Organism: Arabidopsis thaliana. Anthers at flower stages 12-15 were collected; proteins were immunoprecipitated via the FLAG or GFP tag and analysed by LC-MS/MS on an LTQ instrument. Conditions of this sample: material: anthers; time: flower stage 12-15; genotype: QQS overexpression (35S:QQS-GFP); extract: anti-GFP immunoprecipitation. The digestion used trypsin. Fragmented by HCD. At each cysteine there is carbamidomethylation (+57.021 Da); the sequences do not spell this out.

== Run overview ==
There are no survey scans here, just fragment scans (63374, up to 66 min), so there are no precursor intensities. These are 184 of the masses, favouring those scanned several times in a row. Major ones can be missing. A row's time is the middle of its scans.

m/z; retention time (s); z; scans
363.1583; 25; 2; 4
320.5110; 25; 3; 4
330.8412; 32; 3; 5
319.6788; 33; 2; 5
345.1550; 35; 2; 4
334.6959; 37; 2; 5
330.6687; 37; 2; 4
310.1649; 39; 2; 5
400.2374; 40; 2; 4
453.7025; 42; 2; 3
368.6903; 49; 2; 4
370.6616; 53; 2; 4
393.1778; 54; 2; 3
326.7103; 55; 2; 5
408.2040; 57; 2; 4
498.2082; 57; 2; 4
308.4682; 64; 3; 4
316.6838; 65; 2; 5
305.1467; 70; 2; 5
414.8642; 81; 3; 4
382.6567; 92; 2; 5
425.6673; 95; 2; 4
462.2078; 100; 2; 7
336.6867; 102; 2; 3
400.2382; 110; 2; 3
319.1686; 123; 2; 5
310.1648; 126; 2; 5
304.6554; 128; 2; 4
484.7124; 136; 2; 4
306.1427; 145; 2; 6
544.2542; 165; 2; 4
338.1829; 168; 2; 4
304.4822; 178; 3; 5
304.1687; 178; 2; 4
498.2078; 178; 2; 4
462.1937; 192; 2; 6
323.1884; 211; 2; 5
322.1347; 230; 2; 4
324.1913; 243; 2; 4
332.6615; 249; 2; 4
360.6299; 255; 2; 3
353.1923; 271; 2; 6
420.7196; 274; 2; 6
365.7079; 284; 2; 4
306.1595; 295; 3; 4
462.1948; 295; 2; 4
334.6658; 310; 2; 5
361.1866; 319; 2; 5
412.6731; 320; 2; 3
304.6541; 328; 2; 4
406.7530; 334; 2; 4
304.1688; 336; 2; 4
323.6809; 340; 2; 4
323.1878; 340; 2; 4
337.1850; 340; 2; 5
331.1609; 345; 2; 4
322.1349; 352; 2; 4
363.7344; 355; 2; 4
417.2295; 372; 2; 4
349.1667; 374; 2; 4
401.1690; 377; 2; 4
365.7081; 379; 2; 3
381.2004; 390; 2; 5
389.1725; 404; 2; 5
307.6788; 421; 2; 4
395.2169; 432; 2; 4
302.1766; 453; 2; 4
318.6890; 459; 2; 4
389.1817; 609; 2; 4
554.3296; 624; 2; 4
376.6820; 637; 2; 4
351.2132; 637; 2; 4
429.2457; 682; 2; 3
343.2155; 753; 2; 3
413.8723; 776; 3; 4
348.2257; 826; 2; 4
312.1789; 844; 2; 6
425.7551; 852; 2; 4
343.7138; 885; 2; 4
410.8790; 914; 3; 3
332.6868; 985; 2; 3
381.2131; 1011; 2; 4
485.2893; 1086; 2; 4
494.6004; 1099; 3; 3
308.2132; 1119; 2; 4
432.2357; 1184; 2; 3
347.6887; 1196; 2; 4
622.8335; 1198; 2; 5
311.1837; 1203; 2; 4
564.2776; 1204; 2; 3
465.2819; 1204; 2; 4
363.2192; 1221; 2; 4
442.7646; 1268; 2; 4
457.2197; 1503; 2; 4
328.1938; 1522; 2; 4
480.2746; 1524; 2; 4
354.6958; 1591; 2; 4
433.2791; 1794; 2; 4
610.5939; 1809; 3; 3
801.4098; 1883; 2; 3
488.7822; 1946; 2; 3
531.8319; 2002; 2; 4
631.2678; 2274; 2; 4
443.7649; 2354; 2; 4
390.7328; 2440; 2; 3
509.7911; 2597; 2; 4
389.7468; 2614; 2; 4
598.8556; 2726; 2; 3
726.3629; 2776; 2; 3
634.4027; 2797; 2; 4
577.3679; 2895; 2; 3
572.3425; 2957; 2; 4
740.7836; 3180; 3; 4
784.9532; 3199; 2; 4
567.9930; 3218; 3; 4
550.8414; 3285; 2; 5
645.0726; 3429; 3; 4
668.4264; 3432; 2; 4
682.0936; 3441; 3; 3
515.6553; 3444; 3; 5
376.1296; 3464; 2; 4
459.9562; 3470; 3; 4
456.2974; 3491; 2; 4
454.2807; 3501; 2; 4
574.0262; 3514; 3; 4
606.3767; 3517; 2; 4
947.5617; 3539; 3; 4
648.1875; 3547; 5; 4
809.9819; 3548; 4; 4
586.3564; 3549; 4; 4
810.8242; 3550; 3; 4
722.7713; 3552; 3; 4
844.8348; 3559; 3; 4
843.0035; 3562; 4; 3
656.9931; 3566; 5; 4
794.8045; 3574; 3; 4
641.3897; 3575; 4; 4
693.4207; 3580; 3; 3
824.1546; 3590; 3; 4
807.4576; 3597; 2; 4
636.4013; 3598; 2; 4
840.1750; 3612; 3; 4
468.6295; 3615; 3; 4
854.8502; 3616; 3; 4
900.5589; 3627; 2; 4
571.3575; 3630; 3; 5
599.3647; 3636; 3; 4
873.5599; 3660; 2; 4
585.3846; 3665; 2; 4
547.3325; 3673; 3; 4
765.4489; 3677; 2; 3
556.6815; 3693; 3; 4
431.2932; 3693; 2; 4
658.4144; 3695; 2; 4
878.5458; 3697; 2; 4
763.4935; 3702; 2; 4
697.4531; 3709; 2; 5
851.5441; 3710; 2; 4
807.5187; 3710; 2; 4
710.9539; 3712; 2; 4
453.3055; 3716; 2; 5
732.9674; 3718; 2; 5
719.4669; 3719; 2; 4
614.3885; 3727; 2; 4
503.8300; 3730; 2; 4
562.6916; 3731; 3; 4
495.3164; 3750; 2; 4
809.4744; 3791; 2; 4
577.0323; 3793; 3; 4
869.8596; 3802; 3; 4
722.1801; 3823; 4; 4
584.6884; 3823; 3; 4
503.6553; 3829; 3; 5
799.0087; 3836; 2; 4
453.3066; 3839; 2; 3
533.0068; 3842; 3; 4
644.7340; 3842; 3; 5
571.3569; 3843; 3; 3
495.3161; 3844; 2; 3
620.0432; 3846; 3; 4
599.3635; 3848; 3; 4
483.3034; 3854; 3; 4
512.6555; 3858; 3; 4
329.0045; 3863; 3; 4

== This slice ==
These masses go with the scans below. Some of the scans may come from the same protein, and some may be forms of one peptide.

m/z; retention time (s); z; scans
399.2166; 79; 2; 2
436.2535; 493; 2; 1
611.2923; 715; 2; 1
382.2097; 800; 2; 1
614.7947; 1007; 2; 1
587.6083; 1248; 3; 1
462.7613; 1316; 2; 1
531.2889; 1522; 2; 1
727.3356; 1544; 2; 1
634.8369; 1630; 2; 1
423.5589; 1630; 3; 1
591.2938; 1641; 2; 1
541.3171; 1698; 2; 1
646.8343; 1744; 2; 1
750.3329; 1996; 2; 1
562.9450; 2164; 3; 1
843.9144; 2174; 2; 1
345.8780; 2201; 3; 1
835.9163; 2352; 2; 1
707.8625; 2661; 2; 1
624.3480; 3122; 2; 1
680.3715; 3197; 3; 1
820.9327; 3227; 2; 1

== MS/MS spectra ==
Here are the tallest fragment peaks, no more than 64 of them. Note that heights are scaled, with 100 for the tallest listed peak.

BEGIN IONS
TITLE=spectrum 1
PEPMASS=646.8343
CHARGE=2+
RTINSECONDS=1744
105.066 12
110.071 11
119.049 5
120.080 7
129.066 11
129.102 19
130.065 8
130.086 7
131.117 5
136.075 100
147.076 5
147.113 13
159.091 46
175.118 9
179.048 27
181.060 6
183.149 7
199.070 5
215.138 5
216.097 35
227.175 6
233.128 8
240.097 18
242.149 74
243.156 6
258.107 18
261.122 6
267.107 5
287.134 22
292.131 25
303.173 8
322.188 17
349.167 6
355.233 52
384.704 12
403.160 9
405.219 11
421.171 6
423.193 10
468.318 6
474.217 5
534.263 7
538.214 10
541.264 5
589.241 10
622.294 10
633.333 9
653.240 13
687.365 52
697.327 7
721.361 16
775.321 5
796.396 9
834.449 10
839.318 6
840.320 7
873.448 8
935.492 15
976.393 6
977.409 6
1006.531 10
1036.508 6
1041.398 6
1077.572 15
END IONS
Suggested sequence: SQAATIVANDFR, probability 99%
Source protein: AUGMIN subunit 1 (AUG1, F4IK01)
Marked peaks:
ion	m/z
y1	175.118
y2	322.188
y5	622.294
y6	721.361
y7	834.449
y8	935.492
y9	1006.531
y10	1077.572
b2	216.097
b3	287.134
b2-NH3	199.070
imm F	120.080
Probable co-eluting peptide: YPIEHGVVSNWDDM(ox)EK (3+, m/z 645.62): y1 147.113, b2 261.122, y3 423.193, y4 538.214, y5 653.240, b6 697.327, b7 796.396, y6 839.318

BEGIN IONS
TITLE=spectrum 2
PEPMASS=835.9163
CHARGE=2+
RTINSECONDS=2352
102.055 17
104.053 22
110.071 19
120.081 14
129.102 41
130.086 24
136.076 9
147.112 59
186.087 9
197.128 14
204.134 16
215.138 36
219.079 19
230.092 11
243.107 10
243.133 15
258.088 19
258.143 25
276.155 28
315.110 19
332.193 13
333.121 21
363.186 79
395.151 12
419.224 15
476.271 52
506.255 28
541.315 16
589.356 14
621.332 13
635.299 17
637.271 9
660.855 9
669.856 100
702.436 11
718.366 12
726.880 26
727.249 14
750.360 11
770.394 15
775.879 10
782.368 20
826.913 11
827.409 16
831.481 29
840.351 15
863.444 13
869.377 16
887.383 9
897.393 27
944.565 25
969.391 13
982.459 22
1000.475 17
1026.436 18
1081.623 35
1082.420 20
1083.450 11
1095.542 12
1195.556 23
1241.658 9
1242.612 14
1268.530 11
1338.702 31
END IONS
Suggested sequence: MSNPCHIELILSEK, probability 99%
Source protein: Large ribosomal subunit protein uL22y (RPL17B, P51413) (or a close relative)
Marked peaks:
ion	m/z
y1	147.112
y2	276.155
y3	363.186
y4	476.271
y5	589.356
y6	702.436
y7	831.481
y8	944.565
y9	1081.623
y9++	541.315
y10	1241.658
y10++	621.332
y11	1338.702
y11++	669.856
y12++	726.880
y13++	770.394
b2	219.079
b3	333.121
b7	840.351
b8	969.391
b10	1195.556
y1-H2O	129.102
y1-NH3	130.086
y2-H2O	258.143
y11-H2O++	660.855
y12-NH3++	718.366
b3-H2O	315.110
parent-H2O++	826.913
parent-NH3++	827.409
int IE-CO	215.138
int IE	243.133
int PC	258.088
int PCH	395.151
int PCHIE	637.271
int PCHIEL	750.360
imm E	102.055
imm M	104.053
imm H	110.071

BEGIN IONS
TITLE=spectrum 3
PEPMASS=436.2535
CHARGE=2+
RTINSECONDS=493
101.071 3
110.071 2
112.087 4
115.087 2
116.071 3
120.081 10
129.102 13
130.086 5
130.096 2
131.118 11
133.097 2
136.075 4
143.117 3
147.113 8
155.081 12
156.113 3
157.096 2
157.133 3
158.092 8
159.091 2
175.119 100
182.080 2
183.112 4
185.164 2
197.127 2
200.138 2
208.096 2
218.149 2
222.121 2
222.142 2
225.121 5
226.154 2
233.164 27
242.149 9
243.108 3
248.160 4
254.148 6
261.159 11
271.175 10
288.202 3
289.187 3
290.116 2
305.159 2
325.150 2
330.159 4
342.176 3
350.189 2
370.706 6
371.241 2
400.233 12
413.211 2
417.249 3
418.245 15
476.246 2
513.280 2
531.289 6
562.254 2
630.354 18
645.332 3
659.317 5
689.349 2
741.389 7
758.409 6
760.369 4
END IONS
Suggested sequence: IQVNQAAK, probability 99%
Source protein: Large ribosomal subunit protein uL22y (RPL17B, P51413) (or a close relative)
Marked peaks:
ion	m/z
y1	147.113
y2	218.149
y3	289.187
y4	417.249
y5	531.289
y6	630.354
y7	758.409
b2	242.149
y1-H2O	129.102
y1-NH3	130.086
y2-H2O	200.138
y3-H2O	271.175
y7-NH3	741.389
b2-NH3	225.121
imm Q	101.071

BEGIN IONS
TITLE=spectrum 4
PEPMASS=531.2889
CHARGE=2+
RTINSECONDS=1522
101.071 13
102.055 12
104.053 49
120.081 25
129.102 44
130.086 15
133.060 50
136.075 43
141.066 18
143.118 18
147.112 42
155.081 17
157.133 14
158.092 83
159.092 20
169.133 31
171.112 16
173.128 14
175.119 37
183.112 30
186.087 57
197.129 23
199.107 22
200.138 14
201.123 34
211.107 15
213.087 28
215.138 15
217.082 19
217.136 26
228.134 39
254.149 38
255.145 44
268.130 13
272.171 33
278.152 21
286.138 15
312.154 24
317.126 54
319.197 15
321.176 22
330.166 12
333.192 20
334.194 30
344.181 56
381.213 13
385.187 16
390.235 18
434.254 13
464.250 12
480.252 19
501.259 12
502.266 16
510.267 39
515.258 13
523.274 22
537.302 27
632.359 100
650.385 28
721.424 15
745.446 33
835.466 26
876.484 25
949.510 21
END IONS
Suggested sequence: NAMLPTISSK, probability 99%
Source protein: Plastidial pyruvate kinase 1, chloroplastic (PKP1, Q9LIK0)
Marked peaks:
ion	m/z
y1	147.112
y3	321.176
y6	632.359
y7	745.446
y8	876.484
b2	186.087
b3	317.126
y1-H2O	129.102
y1-NH3	130.086
a2	158.092
imm M	104.053
Probable co-eluting peptide: INNALFATAK (2+, m/z 531.80): b2 228.134, y3 319.197, y4 390.235, y5 537.302, y6 650.385, y7 721.424, y8 835.466, y9 949.510

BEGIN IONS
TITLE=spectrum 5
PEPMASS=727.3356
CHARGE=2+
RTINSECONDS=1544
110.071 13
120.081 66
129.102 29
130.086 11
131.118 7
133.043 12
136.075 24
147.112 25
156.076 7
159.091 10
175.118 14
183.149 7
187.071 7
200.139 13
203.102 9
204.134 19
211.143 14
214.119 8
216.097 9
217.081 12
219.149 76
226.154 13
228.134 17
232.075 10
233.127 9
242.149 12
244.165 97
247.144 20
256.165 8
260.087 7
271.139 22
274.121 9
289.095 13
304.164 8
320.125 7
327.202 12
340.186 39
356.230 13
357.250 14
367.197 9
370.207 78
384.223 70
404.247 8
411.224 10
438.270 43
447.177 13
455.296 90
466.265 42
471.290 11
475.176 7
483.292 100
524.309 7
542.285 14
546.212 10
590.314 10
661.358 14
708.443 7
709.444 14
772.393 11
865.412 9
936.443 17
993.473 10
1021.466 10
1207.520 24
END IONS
Suggested sequence: FVGENDMAADSIGK, probability 99%
Source protein: Transcription factor 25 (At2g46900, A0A178VSX5)
Marked peaks:
ion	m/z
y1	147.112
y2	204.134
y4	404.247
y6	590.314
y7	661.358
y10	1021.466
y12	1207.520
b2	247.144
b3	304.164
y1-H2O	129.102
y1-NH3	130.086
a2	219.149
int MAA	274.121
imm F	120.081

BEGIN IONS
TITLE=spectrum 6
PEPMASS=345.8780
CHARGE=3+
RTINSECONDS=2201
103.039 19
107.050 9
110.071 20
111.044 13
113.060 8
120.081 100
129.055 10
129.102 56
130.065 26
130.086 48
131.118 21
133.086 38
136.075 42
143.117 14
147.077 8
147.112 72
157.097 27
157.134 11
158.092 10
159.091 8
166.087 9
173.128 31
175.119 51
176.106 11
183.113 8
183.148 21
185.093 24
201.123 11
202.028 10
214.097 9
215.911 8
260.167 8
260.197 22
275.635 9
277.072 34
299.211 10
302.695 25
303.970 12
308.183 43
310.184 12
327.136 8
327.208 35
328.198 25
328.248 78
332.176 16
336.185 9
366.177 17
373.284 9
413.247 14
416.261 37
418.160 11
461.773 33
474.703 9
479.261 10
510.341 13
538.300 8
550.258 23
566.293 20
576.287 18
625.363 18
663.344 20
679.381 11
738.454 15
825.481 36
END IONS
Suggested sequence: IPSLDHLIK, probability 99%
Source protein: Transcription factor 25 (At2g46900, A0A178VSX5)
Marked peaks:
ion	m/z
y1	147.112
y2	260.197
y3	373.284
y4	510.341
y5	625.363
y6	738.454
y7	825.481
y7++	413.247
y8++	461.773
y8+++	308.183
b6	663.344
b6++	332.176
y1-H2O	129.102
y1-NH3	130.086
a2	183.148
int LDH	366.177
int LDHL	479.261
int PSLDH	550.258
imm H	110.071

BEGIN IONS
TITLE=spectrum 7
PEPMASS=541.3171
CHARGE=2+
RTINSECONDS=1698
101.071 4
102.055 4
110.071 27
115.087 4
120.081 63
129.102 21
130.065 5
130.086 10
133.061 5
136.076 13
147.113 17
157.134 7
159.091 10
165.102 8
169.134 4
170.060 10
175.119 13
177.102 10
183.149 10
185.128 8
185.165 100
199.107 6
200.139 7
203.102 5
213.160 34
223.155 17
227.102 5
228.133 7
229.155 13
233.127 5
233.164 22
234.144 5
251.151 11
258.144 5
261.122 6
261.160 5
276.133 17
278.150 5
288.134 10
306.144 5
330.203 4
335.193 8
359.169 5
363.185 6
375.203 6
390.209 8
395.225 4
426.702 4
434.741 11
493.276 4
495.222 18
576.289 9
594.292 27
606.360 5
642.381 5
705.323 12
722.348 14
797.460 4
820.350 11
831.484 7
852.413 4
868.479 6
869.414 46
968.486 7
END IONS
Compared with scan 2, this peptide measures about 589.20 Da lighter. Shared peaks include that scan's y1, y3 and y7. Shifted by that mass: that scan's b7 to 251.151 (b2 here), b10 to 606.360 (b5 here).
Suggested sequence: HIELILSEK, probability 75%
Source protein: Large ribosomal subunit protein uL22y (RPL17B, P51413) (or a close relative), if the peptide is right
Marked peaks:
ion	m/z
y1	147.113
y3	363.185
y7	831.484
b2	251.151
b4	493.276
b5	606.360
y1-H2O	129.102
y1-NH3	130.086
y2-H2O	258.144
a2	223.155
imm E	102.055
imm H	110.071

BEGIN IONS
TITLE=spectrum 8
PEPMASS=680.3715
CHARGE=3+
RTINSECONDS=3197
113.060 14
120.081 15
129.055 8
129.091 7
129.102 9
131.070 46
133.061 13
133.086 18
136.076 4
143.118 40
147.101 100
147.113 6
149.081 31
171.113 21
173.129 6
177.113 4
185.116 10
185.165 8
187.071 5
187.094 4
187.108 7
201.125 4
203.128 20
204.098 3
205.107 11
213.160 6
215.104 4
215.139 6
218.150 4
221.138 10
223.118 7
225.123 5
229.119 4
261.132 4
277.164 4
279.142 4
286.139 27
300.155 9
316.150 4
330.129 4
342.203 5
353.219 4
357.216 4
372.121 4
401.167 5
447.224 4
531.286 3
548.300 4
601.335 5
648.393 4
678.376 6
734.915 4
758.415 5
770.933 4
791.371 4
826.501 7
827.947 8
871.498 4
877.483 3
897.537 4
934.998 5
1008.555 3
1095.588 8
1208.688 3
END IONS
Compared with scan 3, the neutral mass is about 1167.60 Da heavier. Recurring here: that scan's y1, y2, y5 and y7.
Suggested sequence: GLDVDALFISHIQVNQAAK, probability 99%
Source protein: Large ribosomal subunit protein uL22y (RPL17B, P51413) (or a close relative)
Marked peaks:
ion	m/z
y1	147.113
y2	218.150
y5	531.286
y7	758.415
y8	871.498
y9	1008.555
y10	1095.588
y10++	548.300
y12++	678.376
y13++	734.915
y15++	827.947
y16++	877.483
y17++	934.998
b2	171.113
b3	286.139
y1-H2O	129.102
y2-NH3	201.125
a2	143.118
int DAL	300.155
int DVD	330.129
int DVDA	401.167
int DALF	447.224
imm F	120.081

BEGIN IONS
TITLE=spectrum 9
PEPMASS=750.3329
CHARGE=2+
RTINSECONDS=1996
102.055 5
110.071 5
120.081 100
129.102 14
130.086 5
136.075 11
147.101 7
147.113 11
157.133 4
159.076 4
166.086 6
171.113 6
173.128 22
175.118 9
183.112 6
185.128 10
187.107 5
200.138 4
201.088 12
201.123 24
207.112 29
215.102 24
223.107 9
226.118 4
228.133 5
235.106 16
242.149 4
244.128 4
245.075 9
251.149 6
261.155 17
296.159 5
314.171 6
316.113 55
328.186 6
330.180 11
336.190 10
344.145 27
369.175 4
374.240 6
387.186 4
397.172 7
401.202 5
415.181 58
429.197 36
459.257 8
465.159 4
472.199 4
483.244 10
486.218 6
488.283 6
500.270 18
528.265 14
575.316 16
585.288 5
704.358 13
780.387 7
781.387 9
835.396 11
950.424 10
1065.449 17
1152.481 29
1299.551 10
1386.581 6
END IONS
Suggested sequence: LSFSDDMESNLNK, probability 90%
Source protein: Plastidial pyruvate kinase 1, chloroplastic (PKP1, Q9LIK0)
Marked peaks:
ion	m/z
y1	147.113
y2	261.155
y3	374.240
y4	488.283
y5	575.316
y6	704.358
y7	835.396
y8	950.424
y9	1065.449
y10	1152.481
y11	1299.551
y12	1386.581
b2	201.123
y1-H2O	129.102
y1-NH3	130.086
y2-NH3	244.128
b2-H2O	183.112
b3-H2O	330.180
a2	173.128
int FSDD	465.159
imm E	102.055
imm F	120.081

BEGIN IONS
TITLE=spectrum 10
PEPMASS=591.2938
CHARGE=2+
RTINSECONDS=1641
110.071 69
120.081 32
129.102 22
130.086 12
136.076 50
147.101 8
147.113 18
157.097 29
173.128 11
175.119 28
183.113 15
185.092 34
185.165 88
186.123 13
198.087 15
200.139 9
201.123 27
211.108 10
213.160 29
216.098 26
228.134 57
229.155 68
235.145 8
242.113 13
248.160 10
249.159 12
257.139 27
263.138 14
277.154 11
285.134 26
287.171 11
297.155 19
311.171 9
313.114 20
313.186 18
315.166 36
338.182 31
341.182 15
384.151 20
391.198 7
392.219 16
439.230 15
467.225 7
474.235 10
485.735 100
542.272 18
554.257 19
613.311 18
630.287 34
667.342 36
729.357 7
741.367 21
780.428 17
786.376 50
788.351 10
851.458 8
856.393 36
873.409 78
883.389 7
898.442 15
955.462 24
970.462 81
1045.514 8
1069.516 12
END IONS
Suggested sequence: ESNALLDYTR, probability 90%
Source protein: AUGMIN subunit 1 (AUG1, F4IK01)
Marked peaks:
ion	m/z
y1	175.119
y3	439.230
y4	554.257
y5	667.342
y6	780.428
y7	851.458
b3-H2O	313.114
b4-H2O	384.151
imm Y	136.076
Probable co-eluting peptide: VLPSGVYEYR (2+, m/z 591.81): b2 213.160, y2 338.182, y3 467.225, y4 630.287, y5 729.357, y6 786.376, y7 873.409, y8 970.462

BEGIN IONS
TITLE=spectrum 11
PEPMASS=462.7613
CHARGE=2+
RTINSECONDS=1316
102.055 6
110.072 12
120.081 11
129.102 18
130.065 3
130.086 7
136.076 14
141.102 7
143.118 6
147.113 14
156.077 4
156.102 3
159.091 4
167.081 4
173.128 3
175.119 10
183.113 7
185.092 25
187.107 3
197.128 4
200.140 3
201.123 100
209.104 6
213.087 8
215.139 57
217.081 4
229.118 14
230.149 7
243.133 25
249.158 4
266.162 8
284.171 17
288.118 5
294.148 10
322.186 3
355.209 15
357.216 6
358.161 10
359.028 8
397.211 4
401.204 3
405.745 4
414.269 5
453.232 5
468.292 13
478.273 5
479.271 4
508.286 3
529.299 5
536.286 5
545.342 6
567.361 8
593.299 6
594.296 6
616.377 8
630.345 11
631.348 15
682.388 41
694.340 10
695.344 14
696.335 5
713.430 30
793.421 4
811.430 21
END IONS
Suggested sequence: LEDVIAHK, probability 99%
Source protein: Large ribosomal subunit protein uL22y (RPL17B, P51413) (or a close relative)
Marked peaks:
ion	m/z
y1	147.113
y2	284.171
y3	355.209
y4	468.292
y5	567.361
y6	682.388
y7	811.430
b2	243.133
b3	358.161
y1-H2O	129.102
y1-NH3	130.086
y2-H2O	266.162
y7-H2O	793.421
y7-H2O++	397.211
a2	215.139
int IAH	322.186
imm E	102.055
imm H	110.072

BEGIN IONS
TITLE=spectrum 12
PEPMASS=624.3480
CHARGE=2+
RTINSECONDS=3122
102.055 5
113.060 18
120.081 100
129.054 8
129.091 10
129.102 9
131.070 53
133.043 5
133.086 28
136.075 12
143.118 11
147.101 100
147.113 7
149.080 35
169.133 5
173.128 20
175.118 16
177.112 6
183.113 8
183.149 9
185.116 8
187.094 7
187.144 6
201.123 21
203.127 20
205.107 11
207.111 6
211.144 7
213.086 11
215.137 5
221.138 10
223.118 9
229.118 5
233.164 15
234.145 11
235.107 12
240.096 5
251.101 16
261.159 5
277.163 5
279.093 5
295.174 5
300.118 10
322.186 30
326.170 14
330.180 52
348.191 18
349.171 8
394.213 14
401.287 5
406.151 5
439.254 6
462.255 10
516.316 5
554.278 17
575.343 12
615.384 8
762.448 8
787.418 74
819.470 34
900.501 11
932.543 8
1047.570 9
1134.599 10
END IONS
Suggested sequence: ISFLPDILDSK, probability 99%
Source protein: Protein disulfide-isomerase 2-3 (PDIL2-3, O48773)
Marked peaks:
ion	m/z
y1	147.113
y2	234.145
y3	349.171
y4	462.255
y5	575.343
y7	787.418
y7++	394.213
y8	900.501
y9	1047.570
y10	1134.599
b2	201.123
b3	348.191
y1-H2O	129.102
b2-H2O	183.113
b3-H2O	330.180
a2	173.128
int LPD	326.170
int LPDI	439.254
int PDILD	554.278
imm F	120.081

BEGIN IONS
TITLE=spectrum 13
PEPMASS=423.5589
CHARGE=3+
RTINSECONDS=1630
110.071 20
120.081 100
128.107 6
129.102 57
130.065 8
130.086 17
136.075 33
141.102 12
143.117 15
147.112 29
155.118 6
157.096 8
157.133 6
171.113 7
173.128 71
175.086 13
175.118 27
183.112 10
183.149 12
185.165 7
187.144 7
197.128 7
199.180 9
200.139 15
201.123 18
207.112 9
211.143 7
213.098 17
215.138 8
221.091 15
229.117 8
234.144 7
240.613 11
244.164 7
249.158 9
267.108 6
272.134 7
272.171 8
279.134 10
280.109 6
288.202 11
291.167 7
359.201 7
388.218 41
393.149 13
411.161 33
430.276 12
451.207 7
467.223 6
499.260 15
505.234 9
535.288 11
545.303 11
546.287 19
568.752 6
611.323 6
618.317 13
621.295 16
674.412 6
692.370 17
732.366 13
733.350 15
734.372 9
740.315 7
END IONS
Suggested sequence: HEGSPLLFPGSK, probability 99%
Source protein: 3-oxo-Delta(4,5)-steroid 5-beta-reductase (VEP1, Q9STX2)
Marked peaks:
ion	m/z
y1	147.112
y2	234.144
y3	291.167
y4	388.218
y5	535.288
b2	267.108
b4	411.161
b6	621.295
b7	734.372
y1-H2O	129.102
y1-NH3	130.086
b4-H2O	393.149
imm H	110.071
imm F	120.081

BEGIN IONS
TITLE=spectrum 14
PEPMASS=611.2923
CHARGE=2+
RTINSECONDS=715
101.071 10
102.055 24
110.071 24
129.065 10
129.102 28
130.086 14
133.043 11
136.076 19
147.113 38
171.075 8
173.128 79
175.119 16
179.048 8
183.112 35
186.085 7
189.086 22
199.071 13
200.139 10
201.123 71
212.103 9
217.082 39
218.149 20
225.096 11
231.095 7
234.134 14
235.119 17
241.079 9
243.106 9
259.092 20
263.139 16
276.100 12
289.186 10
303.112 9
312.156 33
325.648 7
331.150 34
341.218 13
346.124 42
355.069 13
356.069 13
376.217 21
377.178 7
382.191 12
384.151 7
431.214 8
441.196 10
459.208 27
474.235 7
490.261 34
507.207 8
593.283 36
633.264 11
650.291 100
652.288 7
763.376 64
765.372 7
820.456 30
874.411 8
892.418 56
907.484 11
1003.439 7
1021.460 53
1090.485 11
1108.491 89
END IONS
Suggested sequence: ISEEICNSAAK, probability 99%
Source protein: Plastidial pyruvate kinase 1, chloroplastic (PKP1, Q9LIK0)
Marked peaks:
ion	m/z
y1	147.113
y2	218.149
y3	289.186
y4	376.217
y5	490.261
y6	650.291
y6++	325.648
y7	763.376
y7++	382.191
y8	892.418
y9	1021.460
y10	1108.491
b2	201.123
b4	459.208
y1-H2O	129.102
y1-NH3	130.086
y2-H2O	200.139
y6-NH3	633.264
y8-H2O	874.411
y10-H2O	1090.485
b2-H2O	183.112
b3-H2O	312.156
b4-H2O	441.196
a2	173.128
a4	431.214
int SE-CO	189.086
int SE-H2O	199.071
int SE	217.082
int EE-CO	231.095
int EE-H2O	241.079
int EE	259.092
int SEE	346.124
imm E	102.055
imm C(cam)	133.043

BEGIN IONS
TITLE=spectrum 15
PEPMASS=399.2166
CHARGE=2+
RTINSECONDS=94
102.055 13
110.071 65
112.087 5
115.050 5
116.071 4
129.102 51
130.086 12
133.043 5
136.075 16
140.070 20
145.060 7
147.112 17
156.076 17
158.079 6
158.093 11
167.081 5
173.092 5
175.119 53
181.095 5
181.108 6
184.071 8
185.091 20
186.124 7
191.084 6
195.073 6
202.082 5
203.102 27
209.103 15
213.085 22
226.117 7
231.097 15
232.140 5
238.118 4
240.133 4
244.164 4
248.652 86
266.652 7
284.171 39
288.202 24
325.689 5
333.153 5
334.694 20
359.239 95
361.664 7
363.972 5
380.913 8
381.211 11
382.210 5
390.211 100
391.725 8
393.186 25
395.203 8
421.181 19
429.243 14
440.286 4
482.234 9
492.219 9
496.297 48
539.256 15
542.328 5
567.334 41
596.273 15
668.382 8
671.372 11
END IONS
Suggested sequence: ETAHAIR, probability 99%
Source protein: Large ribosomal subunit protein uL22y (RPL17B, P51413) (or a close relative)
Marked peaks:
ion	m/z
y1	175.119
y2	288.202
y3	359.239
y4	496.297
y4++	248.652
y5	567.334
y5++	284.171
y6	668.382
y6++	334.694
b2	231.097
y1-NH3	158.093
y6-H2O++	325.689
b2-H2O	213.085
b4-H2O	421.181
b5-H2O	492.219
a1	102.055
a2	203.102
parent-H2O++	390.211
int TA	173.092
int AH-CO	181.108
int AH	209.103
imm H	110.071
imm R-NH3	112.087

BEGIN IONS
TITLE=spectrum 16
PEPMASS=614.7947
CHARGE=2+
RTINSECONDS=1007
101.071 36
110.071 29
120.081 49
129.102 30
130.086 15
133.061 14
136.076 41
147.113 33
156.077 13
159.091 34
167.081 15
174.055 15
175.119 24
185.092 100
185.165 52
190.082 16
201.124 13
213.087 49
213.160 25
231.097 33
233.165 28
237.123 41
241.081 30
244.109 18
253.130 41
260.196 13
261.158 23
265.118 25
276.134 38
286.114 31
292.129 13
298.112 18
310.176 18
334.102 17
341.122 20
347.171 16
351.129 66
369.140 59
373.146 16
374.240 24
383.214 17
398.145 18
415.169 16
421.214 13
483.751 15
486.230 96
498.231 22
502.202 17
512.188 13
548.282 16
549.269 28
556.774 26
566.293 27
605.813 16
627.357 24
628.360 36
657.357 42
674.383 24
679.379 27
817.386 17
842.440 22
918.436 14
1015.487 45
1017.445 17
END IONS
Suggested sequence: EEQYIQQYK, probability 99%
Source protein: AUGMIN subunit 1 (AUG1, F4IK01)
Marked peaks:
ion	m/z
y1	147.113
y2	310.176
y4	566.293
y5	679.379
y6	842.440
y1-H2O	129.102
y1-NH3	130.086
y4-H2O	548.282
y4-NH3	549.269
b2-H2O	241.081
b3-H2O	369.140
a2	231.097
imm Q	101.071
imm Y	136.076

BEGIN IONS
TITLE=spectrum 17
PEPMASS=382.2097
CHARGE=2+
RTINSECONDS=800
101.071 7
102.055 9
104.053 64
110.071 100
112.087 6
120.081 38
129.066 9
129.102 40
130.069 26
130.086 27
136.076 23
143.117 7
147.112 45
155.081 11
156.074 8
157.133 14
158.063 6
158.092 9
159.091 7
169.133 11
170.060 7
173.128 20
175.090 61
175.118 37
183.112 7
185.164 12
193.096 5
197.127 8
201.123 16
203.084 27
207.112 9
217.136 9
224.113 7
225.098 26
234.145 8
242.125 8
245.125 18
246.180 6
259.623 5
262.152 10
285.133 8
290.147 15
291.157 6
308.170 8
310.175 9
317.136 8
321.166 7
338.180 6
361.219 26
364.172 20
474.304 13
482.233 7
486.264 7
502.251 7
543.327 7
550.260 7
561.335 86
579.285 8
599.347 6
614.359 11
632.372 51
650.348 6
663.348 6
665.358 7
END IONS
Suggested sequence: MASLVSR, probability 99%
Source protein: Plastidial pyruvate kinase 1, chloroplastic (PKP1, Q9LIK0)
Marked peaks:
ion	m/z
y1	175.118
y2	262.152
y3	361.219
y4	474.304
y5	561.335
y6	632.372
b2	203.084
y1-NH3	158.092
y2-NH3	245.125
y5-H2O	543.327
y6-H2O	614.359
a2	175.090
imm M	104.053
imm R-NH3	112.087

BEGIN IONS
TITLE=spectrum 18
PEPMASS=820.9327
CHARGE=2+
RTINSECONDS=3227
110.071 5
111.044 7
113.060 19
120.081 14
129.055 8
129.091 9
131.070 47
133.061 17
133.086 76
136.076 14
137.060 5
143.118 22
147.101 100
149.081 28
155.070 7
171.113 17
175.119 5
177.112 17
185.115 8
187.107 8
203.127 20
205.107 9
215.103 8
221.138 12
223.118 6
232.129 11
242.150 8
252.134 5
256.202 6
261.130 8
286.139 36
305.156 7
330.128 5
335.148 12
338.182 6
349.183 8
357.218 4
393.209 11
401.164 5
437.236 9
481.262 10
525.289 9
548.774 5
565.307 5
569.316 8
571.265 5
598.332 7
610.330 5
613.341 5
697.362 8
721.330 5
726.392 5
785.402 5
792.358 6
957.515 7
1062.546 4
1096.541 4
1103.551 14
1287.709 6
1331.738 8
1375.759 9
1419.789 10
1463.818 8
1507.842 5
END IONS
Against scan 8, this peptide measures about 398.24 Da lighter. The peaks in common include that scan's b2 and b3. Shifted by that mass: scan 8's y10 to 697.362 (y6 here).
Suggested sequence: GLDVDALFISHIQVN, probability 99%
Source protein: Large ribosomal subunit protein uL22y (RPL17B, P51413) (or a close relative)
Marked peaks:
ion	m/z
y1	133.061
y2	232.129
y5	610.330
y6	697.362
y8	957.515
b2	171.113
b3	286.139
y2-NH3	215.103
a2	143.118
imm H	110.071
imm F	120.081

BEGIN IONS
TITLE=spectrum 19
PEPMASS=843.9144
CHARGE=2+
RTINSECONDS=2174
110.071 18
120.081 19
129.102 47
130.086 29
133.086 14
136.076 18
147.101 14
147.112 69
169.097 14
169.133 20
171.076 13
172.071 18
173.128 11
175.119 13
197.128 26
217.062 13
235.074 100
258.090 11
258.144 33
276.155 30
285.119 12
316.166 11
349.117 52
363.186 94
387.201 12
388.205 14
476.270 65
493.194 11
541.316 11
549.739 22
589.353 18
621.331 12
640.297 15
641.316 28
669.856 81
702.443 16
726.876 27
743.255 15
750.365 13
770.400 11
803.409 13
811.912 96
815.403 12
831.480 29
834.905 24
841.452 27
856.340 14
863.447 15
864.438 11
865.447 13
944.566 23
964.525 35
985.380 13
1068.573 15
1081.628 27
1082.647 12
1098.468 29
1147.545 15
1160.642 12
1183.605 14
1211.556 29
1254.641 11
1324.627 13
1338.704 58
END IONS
Relative to scan 2, the neutral mass is about 16.00 Da heavier. Recurring here: scan 2's y8, y9, y9++, y10++, y11, y11++, y12++ and y13++. Shifted by that mass: scan 2's b2 to 235.074, b3 to 349.117, b7 to 856.340, b8 to 985.380, b10 to 1211.556.
Suggested sequence: M(ox)SNPCHIELILSEK, probability 99%
Source protein: Large ribosomal subunit protein uL22y (RPL17B, P51413) (or a close relative)
Marked peaks:
ion	m/z
y1	147.112
y2	276.155
y3	363.186
y4	476.270
y5	589.353
y6	702.443
y7	831.480
y8	944.566
y9	1081.628
y9++	541.316
y10++	621.331
y11	1338.704
y11++	669.856
y12++	726.876
y13++	770.400
b2	235.074
b3	349.117
b6	743.255
b7	856.340
b8	985.380
b8++	493.194
b9	1098.468
b9++	549.739
b10	1211.556
b11	1324.627
y1-H2O	129.102
y1-NH3	130.086
y2-H2O	258.144
b2-CH4SO	171.076
b2-H2O	217.062
b3-CH4SO	285.119
parent-CH4SO++	811.912
parent-H2O++	834.905
int PC	258.090
imm H	110.071

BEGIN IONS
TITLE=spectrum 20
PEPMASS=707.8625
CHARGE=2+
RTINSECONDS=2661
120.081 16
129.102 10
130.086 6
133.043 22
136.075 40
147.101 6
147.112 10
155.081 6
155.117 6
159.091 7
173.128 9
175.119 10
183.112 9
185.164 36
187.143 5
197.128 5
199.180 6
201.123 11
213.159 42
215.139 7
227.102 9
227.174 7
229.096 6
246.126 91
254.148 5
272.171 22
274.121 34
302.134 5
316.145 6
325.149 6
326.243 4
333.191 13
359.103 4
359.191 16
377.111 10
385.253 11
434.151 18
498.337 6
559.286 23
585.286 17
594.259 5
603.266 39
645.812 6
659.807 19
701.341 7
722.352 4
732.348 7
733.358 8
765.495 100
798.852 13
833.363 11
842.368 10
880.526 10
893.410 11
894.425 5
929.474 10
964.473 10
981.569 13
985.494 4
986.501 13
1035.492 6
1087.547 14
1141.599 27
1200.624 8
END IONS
Suggested sequence: CLCTDPGLLLPR, probability 99%
Source protein: Plastidial pyruvate kinase 1, chloroplastic (PKP1, Q9LIK0)
Marked peaks:
ion	m/z
y1	175.119
y2	272.171
y3	385.253
y4	498.337
y7	765.495
y8	880.526
y9	981.569
y10	1141.599
b2	274.121
b3	434.151
a1	133.043
a2	246.126
int CTD-H2O	359.103
int CTD	377.111
Probable co-eluting peptide: VLLTGPVFPEPDK (2+, m/z 706.39): y1 147.112, b2 213.159, b3 326.243, y3 359.191, y5 585.286, y9 985.494

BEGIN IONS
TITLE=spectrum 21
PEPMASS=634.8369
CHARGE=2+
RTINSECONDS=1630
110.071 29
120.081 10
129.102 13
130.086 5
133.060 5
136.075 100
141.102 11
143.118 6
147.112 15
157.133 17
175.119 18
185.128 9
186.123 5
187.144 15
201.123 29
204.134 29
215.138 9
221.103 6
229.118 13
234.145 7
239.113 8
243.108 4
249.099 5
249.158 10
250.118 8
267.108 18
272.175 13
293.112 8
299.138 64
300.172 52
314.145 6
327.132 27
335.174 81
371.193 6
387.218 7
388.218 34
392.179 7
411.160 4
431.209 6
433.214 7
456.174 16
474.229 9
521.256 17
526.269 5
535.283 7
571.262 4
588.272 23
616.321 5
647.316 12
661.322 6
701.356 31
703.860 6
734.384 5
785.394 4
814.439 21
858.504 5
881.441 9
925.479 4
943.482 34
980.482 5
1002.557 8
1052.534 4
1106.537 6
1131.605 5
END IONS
The same neutral mass as scan 13, in a different charge state and at about the same time. Recurring here: that scan's b2, b4, b7, y1, y2, y4 and y5.
Suggested sequence: HEGSPLLFPGSK, probability 99%
Source protein: 3-oxo-Delta(4,5)-steroid 5-beta-reductase (VEP1, Q9STX2)
Marked peaks:
ion	m/z
y1	147.112
y2	234.145
y4	388.218
y5	535.283
y8	858.504
y10	1002.557
y11	1131.605
b2	267.108
b4	411.160
b7	734.384
b8	881.441
y1-H2O	129.102
y1-NH3	130.086
y4-NH3	371.193
b2-H2O	249.099
a2	239.113
imm H	110.071
imm F	120.081

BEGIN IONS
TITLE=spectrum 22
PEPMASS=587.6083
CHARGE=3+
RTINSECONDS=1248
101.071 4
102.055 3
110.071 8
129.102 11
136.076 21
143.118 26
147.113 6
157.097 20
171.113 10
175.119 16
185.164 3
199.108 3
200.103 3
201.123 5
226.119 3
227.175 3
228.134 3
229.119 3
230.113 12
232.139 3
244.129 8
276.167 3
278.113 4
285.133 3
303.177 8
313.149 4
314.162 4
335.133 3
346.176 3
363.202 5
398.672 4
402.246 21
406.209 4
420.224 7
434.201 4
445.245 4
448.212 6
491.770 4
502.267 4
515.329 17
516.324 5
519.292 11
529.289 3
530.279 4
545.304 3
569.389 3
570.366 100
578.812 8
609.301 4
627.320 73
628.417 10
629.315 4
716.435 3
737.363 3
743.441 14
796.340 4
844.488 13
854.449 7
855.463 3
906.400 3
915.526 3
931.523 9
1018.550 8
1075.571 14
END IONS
Suggested sequence: LGHVNCDVEQSIM(ox)SR, probability 90%
Source protein: Protein disulfide-isomerase 2-3 (PDIL2-3, O48773)
Marked peaks:
ion	m/z
y1	175.119
y5	609.301
y6	737.363
b2	171.113
b7	796.340
b7++	398.672
b8++	448.212
y5-CH4SO	545.304
a2	143.118
imm Q	101.071
imm E	102.055
imm H	110.071
Probable co-eluting peptide: VGSSTDLIVQR (2+, m/z 587.82): b2 157.097, b3 244.129, y2 303.177, y3 402.246, y4 515.329, y5 628.417, y6 743.441, y7 844.488, y8 931.523, y9 1018.550, y10 1075.571

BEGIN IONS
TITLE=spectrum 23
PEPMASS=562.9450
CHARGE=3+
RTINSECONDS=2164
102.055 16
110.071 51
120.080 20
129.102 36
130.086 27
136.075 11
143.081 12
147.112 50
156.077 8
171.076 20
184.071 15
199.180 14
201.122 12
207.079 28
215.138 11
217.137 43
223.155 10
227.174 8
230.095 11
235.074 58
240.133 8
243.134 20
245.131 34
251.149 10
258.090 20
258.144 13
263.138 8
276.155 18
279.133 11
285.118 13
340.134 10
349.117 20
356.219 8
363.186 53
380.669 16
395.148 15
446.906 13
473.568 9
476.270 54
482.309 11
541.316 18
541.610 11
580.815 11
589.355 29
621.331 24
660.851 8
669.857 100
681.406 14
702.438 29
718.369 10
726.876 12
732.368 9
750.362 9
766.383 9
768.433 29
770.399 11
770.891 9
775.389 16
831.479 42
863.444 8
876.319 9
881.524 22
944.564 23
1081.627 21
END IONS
Same neutral mass as scan 19, at another charge and at about the same time. Recurring here: scan 19's y7, y8, y9, y9++, y10++, y11++, y12++ and y13++.
Suggested sequence: M(ox)SNPCHIELILSEK, probability 99%
Source protein: Large ribosomal subunit protein uL22y (RPL17B, P51413) (or a close relative)
Marked peaks:
ion	m/z
y1	147.112
y2	276.155
y3	363.186
y4	476.270
y5	589.355
y6	702.438
y7	831.479
y8	944.564
y9	1081.627
y9++	541.316
y10++	621.331
y11++	669.857
y11+++	446.906
y12++	726.876
y13++	770.399
b2	235.074
b3	349.117
y1-H2O	129.102
y1-NH3	130.086
y2-H2O	258.144
y11-H2O++	660.851
y12-NH3++	718.369
b2-CH4SO	171.076
b3-CH4SO	285.118
a2	207.079
parent-CH4SO+++	541.610
int LI-CO	199.180
int LS	201.122
int IE-CO	215.138
int HI-CO	223.155
int LI	227.174
int PC-CO	230.095
int IE	243.134
int HI	251.149
int PC	258.090
int IEL	356.219
int PCH	395.148
int PCHIEL	750.362
imm E	102.055
imm H	110.071

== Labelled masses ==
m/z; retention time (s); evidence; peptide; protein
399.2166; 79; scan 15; ETAHAIR; RPL17B (or a close relative)
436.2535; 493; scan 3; IQVNQAAK; RPL17B (or a close relative)
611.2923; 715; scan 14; ISEEICNSAAK; PKP1
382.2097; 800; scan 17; MASLVSR; PKP1
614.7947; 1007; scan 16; EEQYIQQYK; AUG1
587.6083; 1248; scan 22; LGHVNCDVEQSIM(ox)SR; PDIL2-3
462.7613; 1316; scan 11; LEDVIAHK; RPL17B (or a close relative)
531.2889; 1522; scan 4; NAMLPTISSK; PKP1
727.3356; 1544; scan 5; FVGENDMAADSIGK; Transcription factor 25 (A0A178VSX5)
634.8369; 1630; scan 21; HEGSPLLFPGSK; VEP1
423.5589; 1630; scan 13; HEGSPLLFPGSK; VEP1
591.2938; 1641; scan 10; ESNALLDYTR; AUG1
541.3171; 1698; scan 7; HIELILSEK (uncertain); RPL17B (or a close relative), if the peptide is right
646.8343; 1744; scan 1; SQAATIVANDFR; AUG1
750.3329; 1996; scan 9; LSFSDDMESNLNK; PKP1
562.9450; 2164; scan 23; M(ox)SNPCHIELILSEK; RPL17B (or a close relative)
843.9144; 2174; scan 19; M(ox)SNPCHIELILSEK; RPL17B (or a close relative)
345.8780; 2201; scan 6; IPSLDHLIK; Transcription factor 25 (A0A178VSX5)
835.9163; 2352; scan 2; MSNPCHIELILSEK; RPL17B (or a close relative)
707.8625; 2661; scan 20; CLCTDPGLLLPR; PKP1
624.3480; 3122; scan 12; ISFLPDILDSK; PDIL2-3
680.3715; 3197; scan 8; GLDVDALFISHIQVNQAAK; RPL17B (or a close relative)
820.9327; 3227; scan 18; GLDVDALFISHIQVN; RPL17B (or a close relative)

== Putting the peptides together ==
- Scans 1, 10 and 16: 3 peptides of AUGMIN subunit 1 (AUG1, F4IK01). These scans cover residues 65-76, 155-164 and 205-213 of its 299 residues.
- Scans 2, 3, 8, 11, 15, 18, 19 and 23: 6 peptides of Large ribosomal subunit protein uL22y (RPL17B, P51413). These scans cover residues 31-37, 48-55, 107-125 and 141-154 of its 175 residues. Each could also come from a close relative. Scan 7 may belong here too.
- Scans 4, 9, 14, 17 and 20: 5 peptides of Plastidial pyruvate kinase 1, chloroplastic (PKP1, Q9LIK0). These scans cover residues 260-271, 287-296, 485-495, 514-520 and 551-563 of its 596 residues.
- Scans 5 and 6: 2 peptides of Transcription factor 25 (At2g46900, A0A178VSX5). These scans cover residues 276-289 and 472-480 of its 627 residues.
- Scans 12 and 22: 2 peptides of Protein disulfide-isomerase 2-3 (PDIL2-3, O48773). These scans cover residues 215-229 and 298-308 of its 440 residues.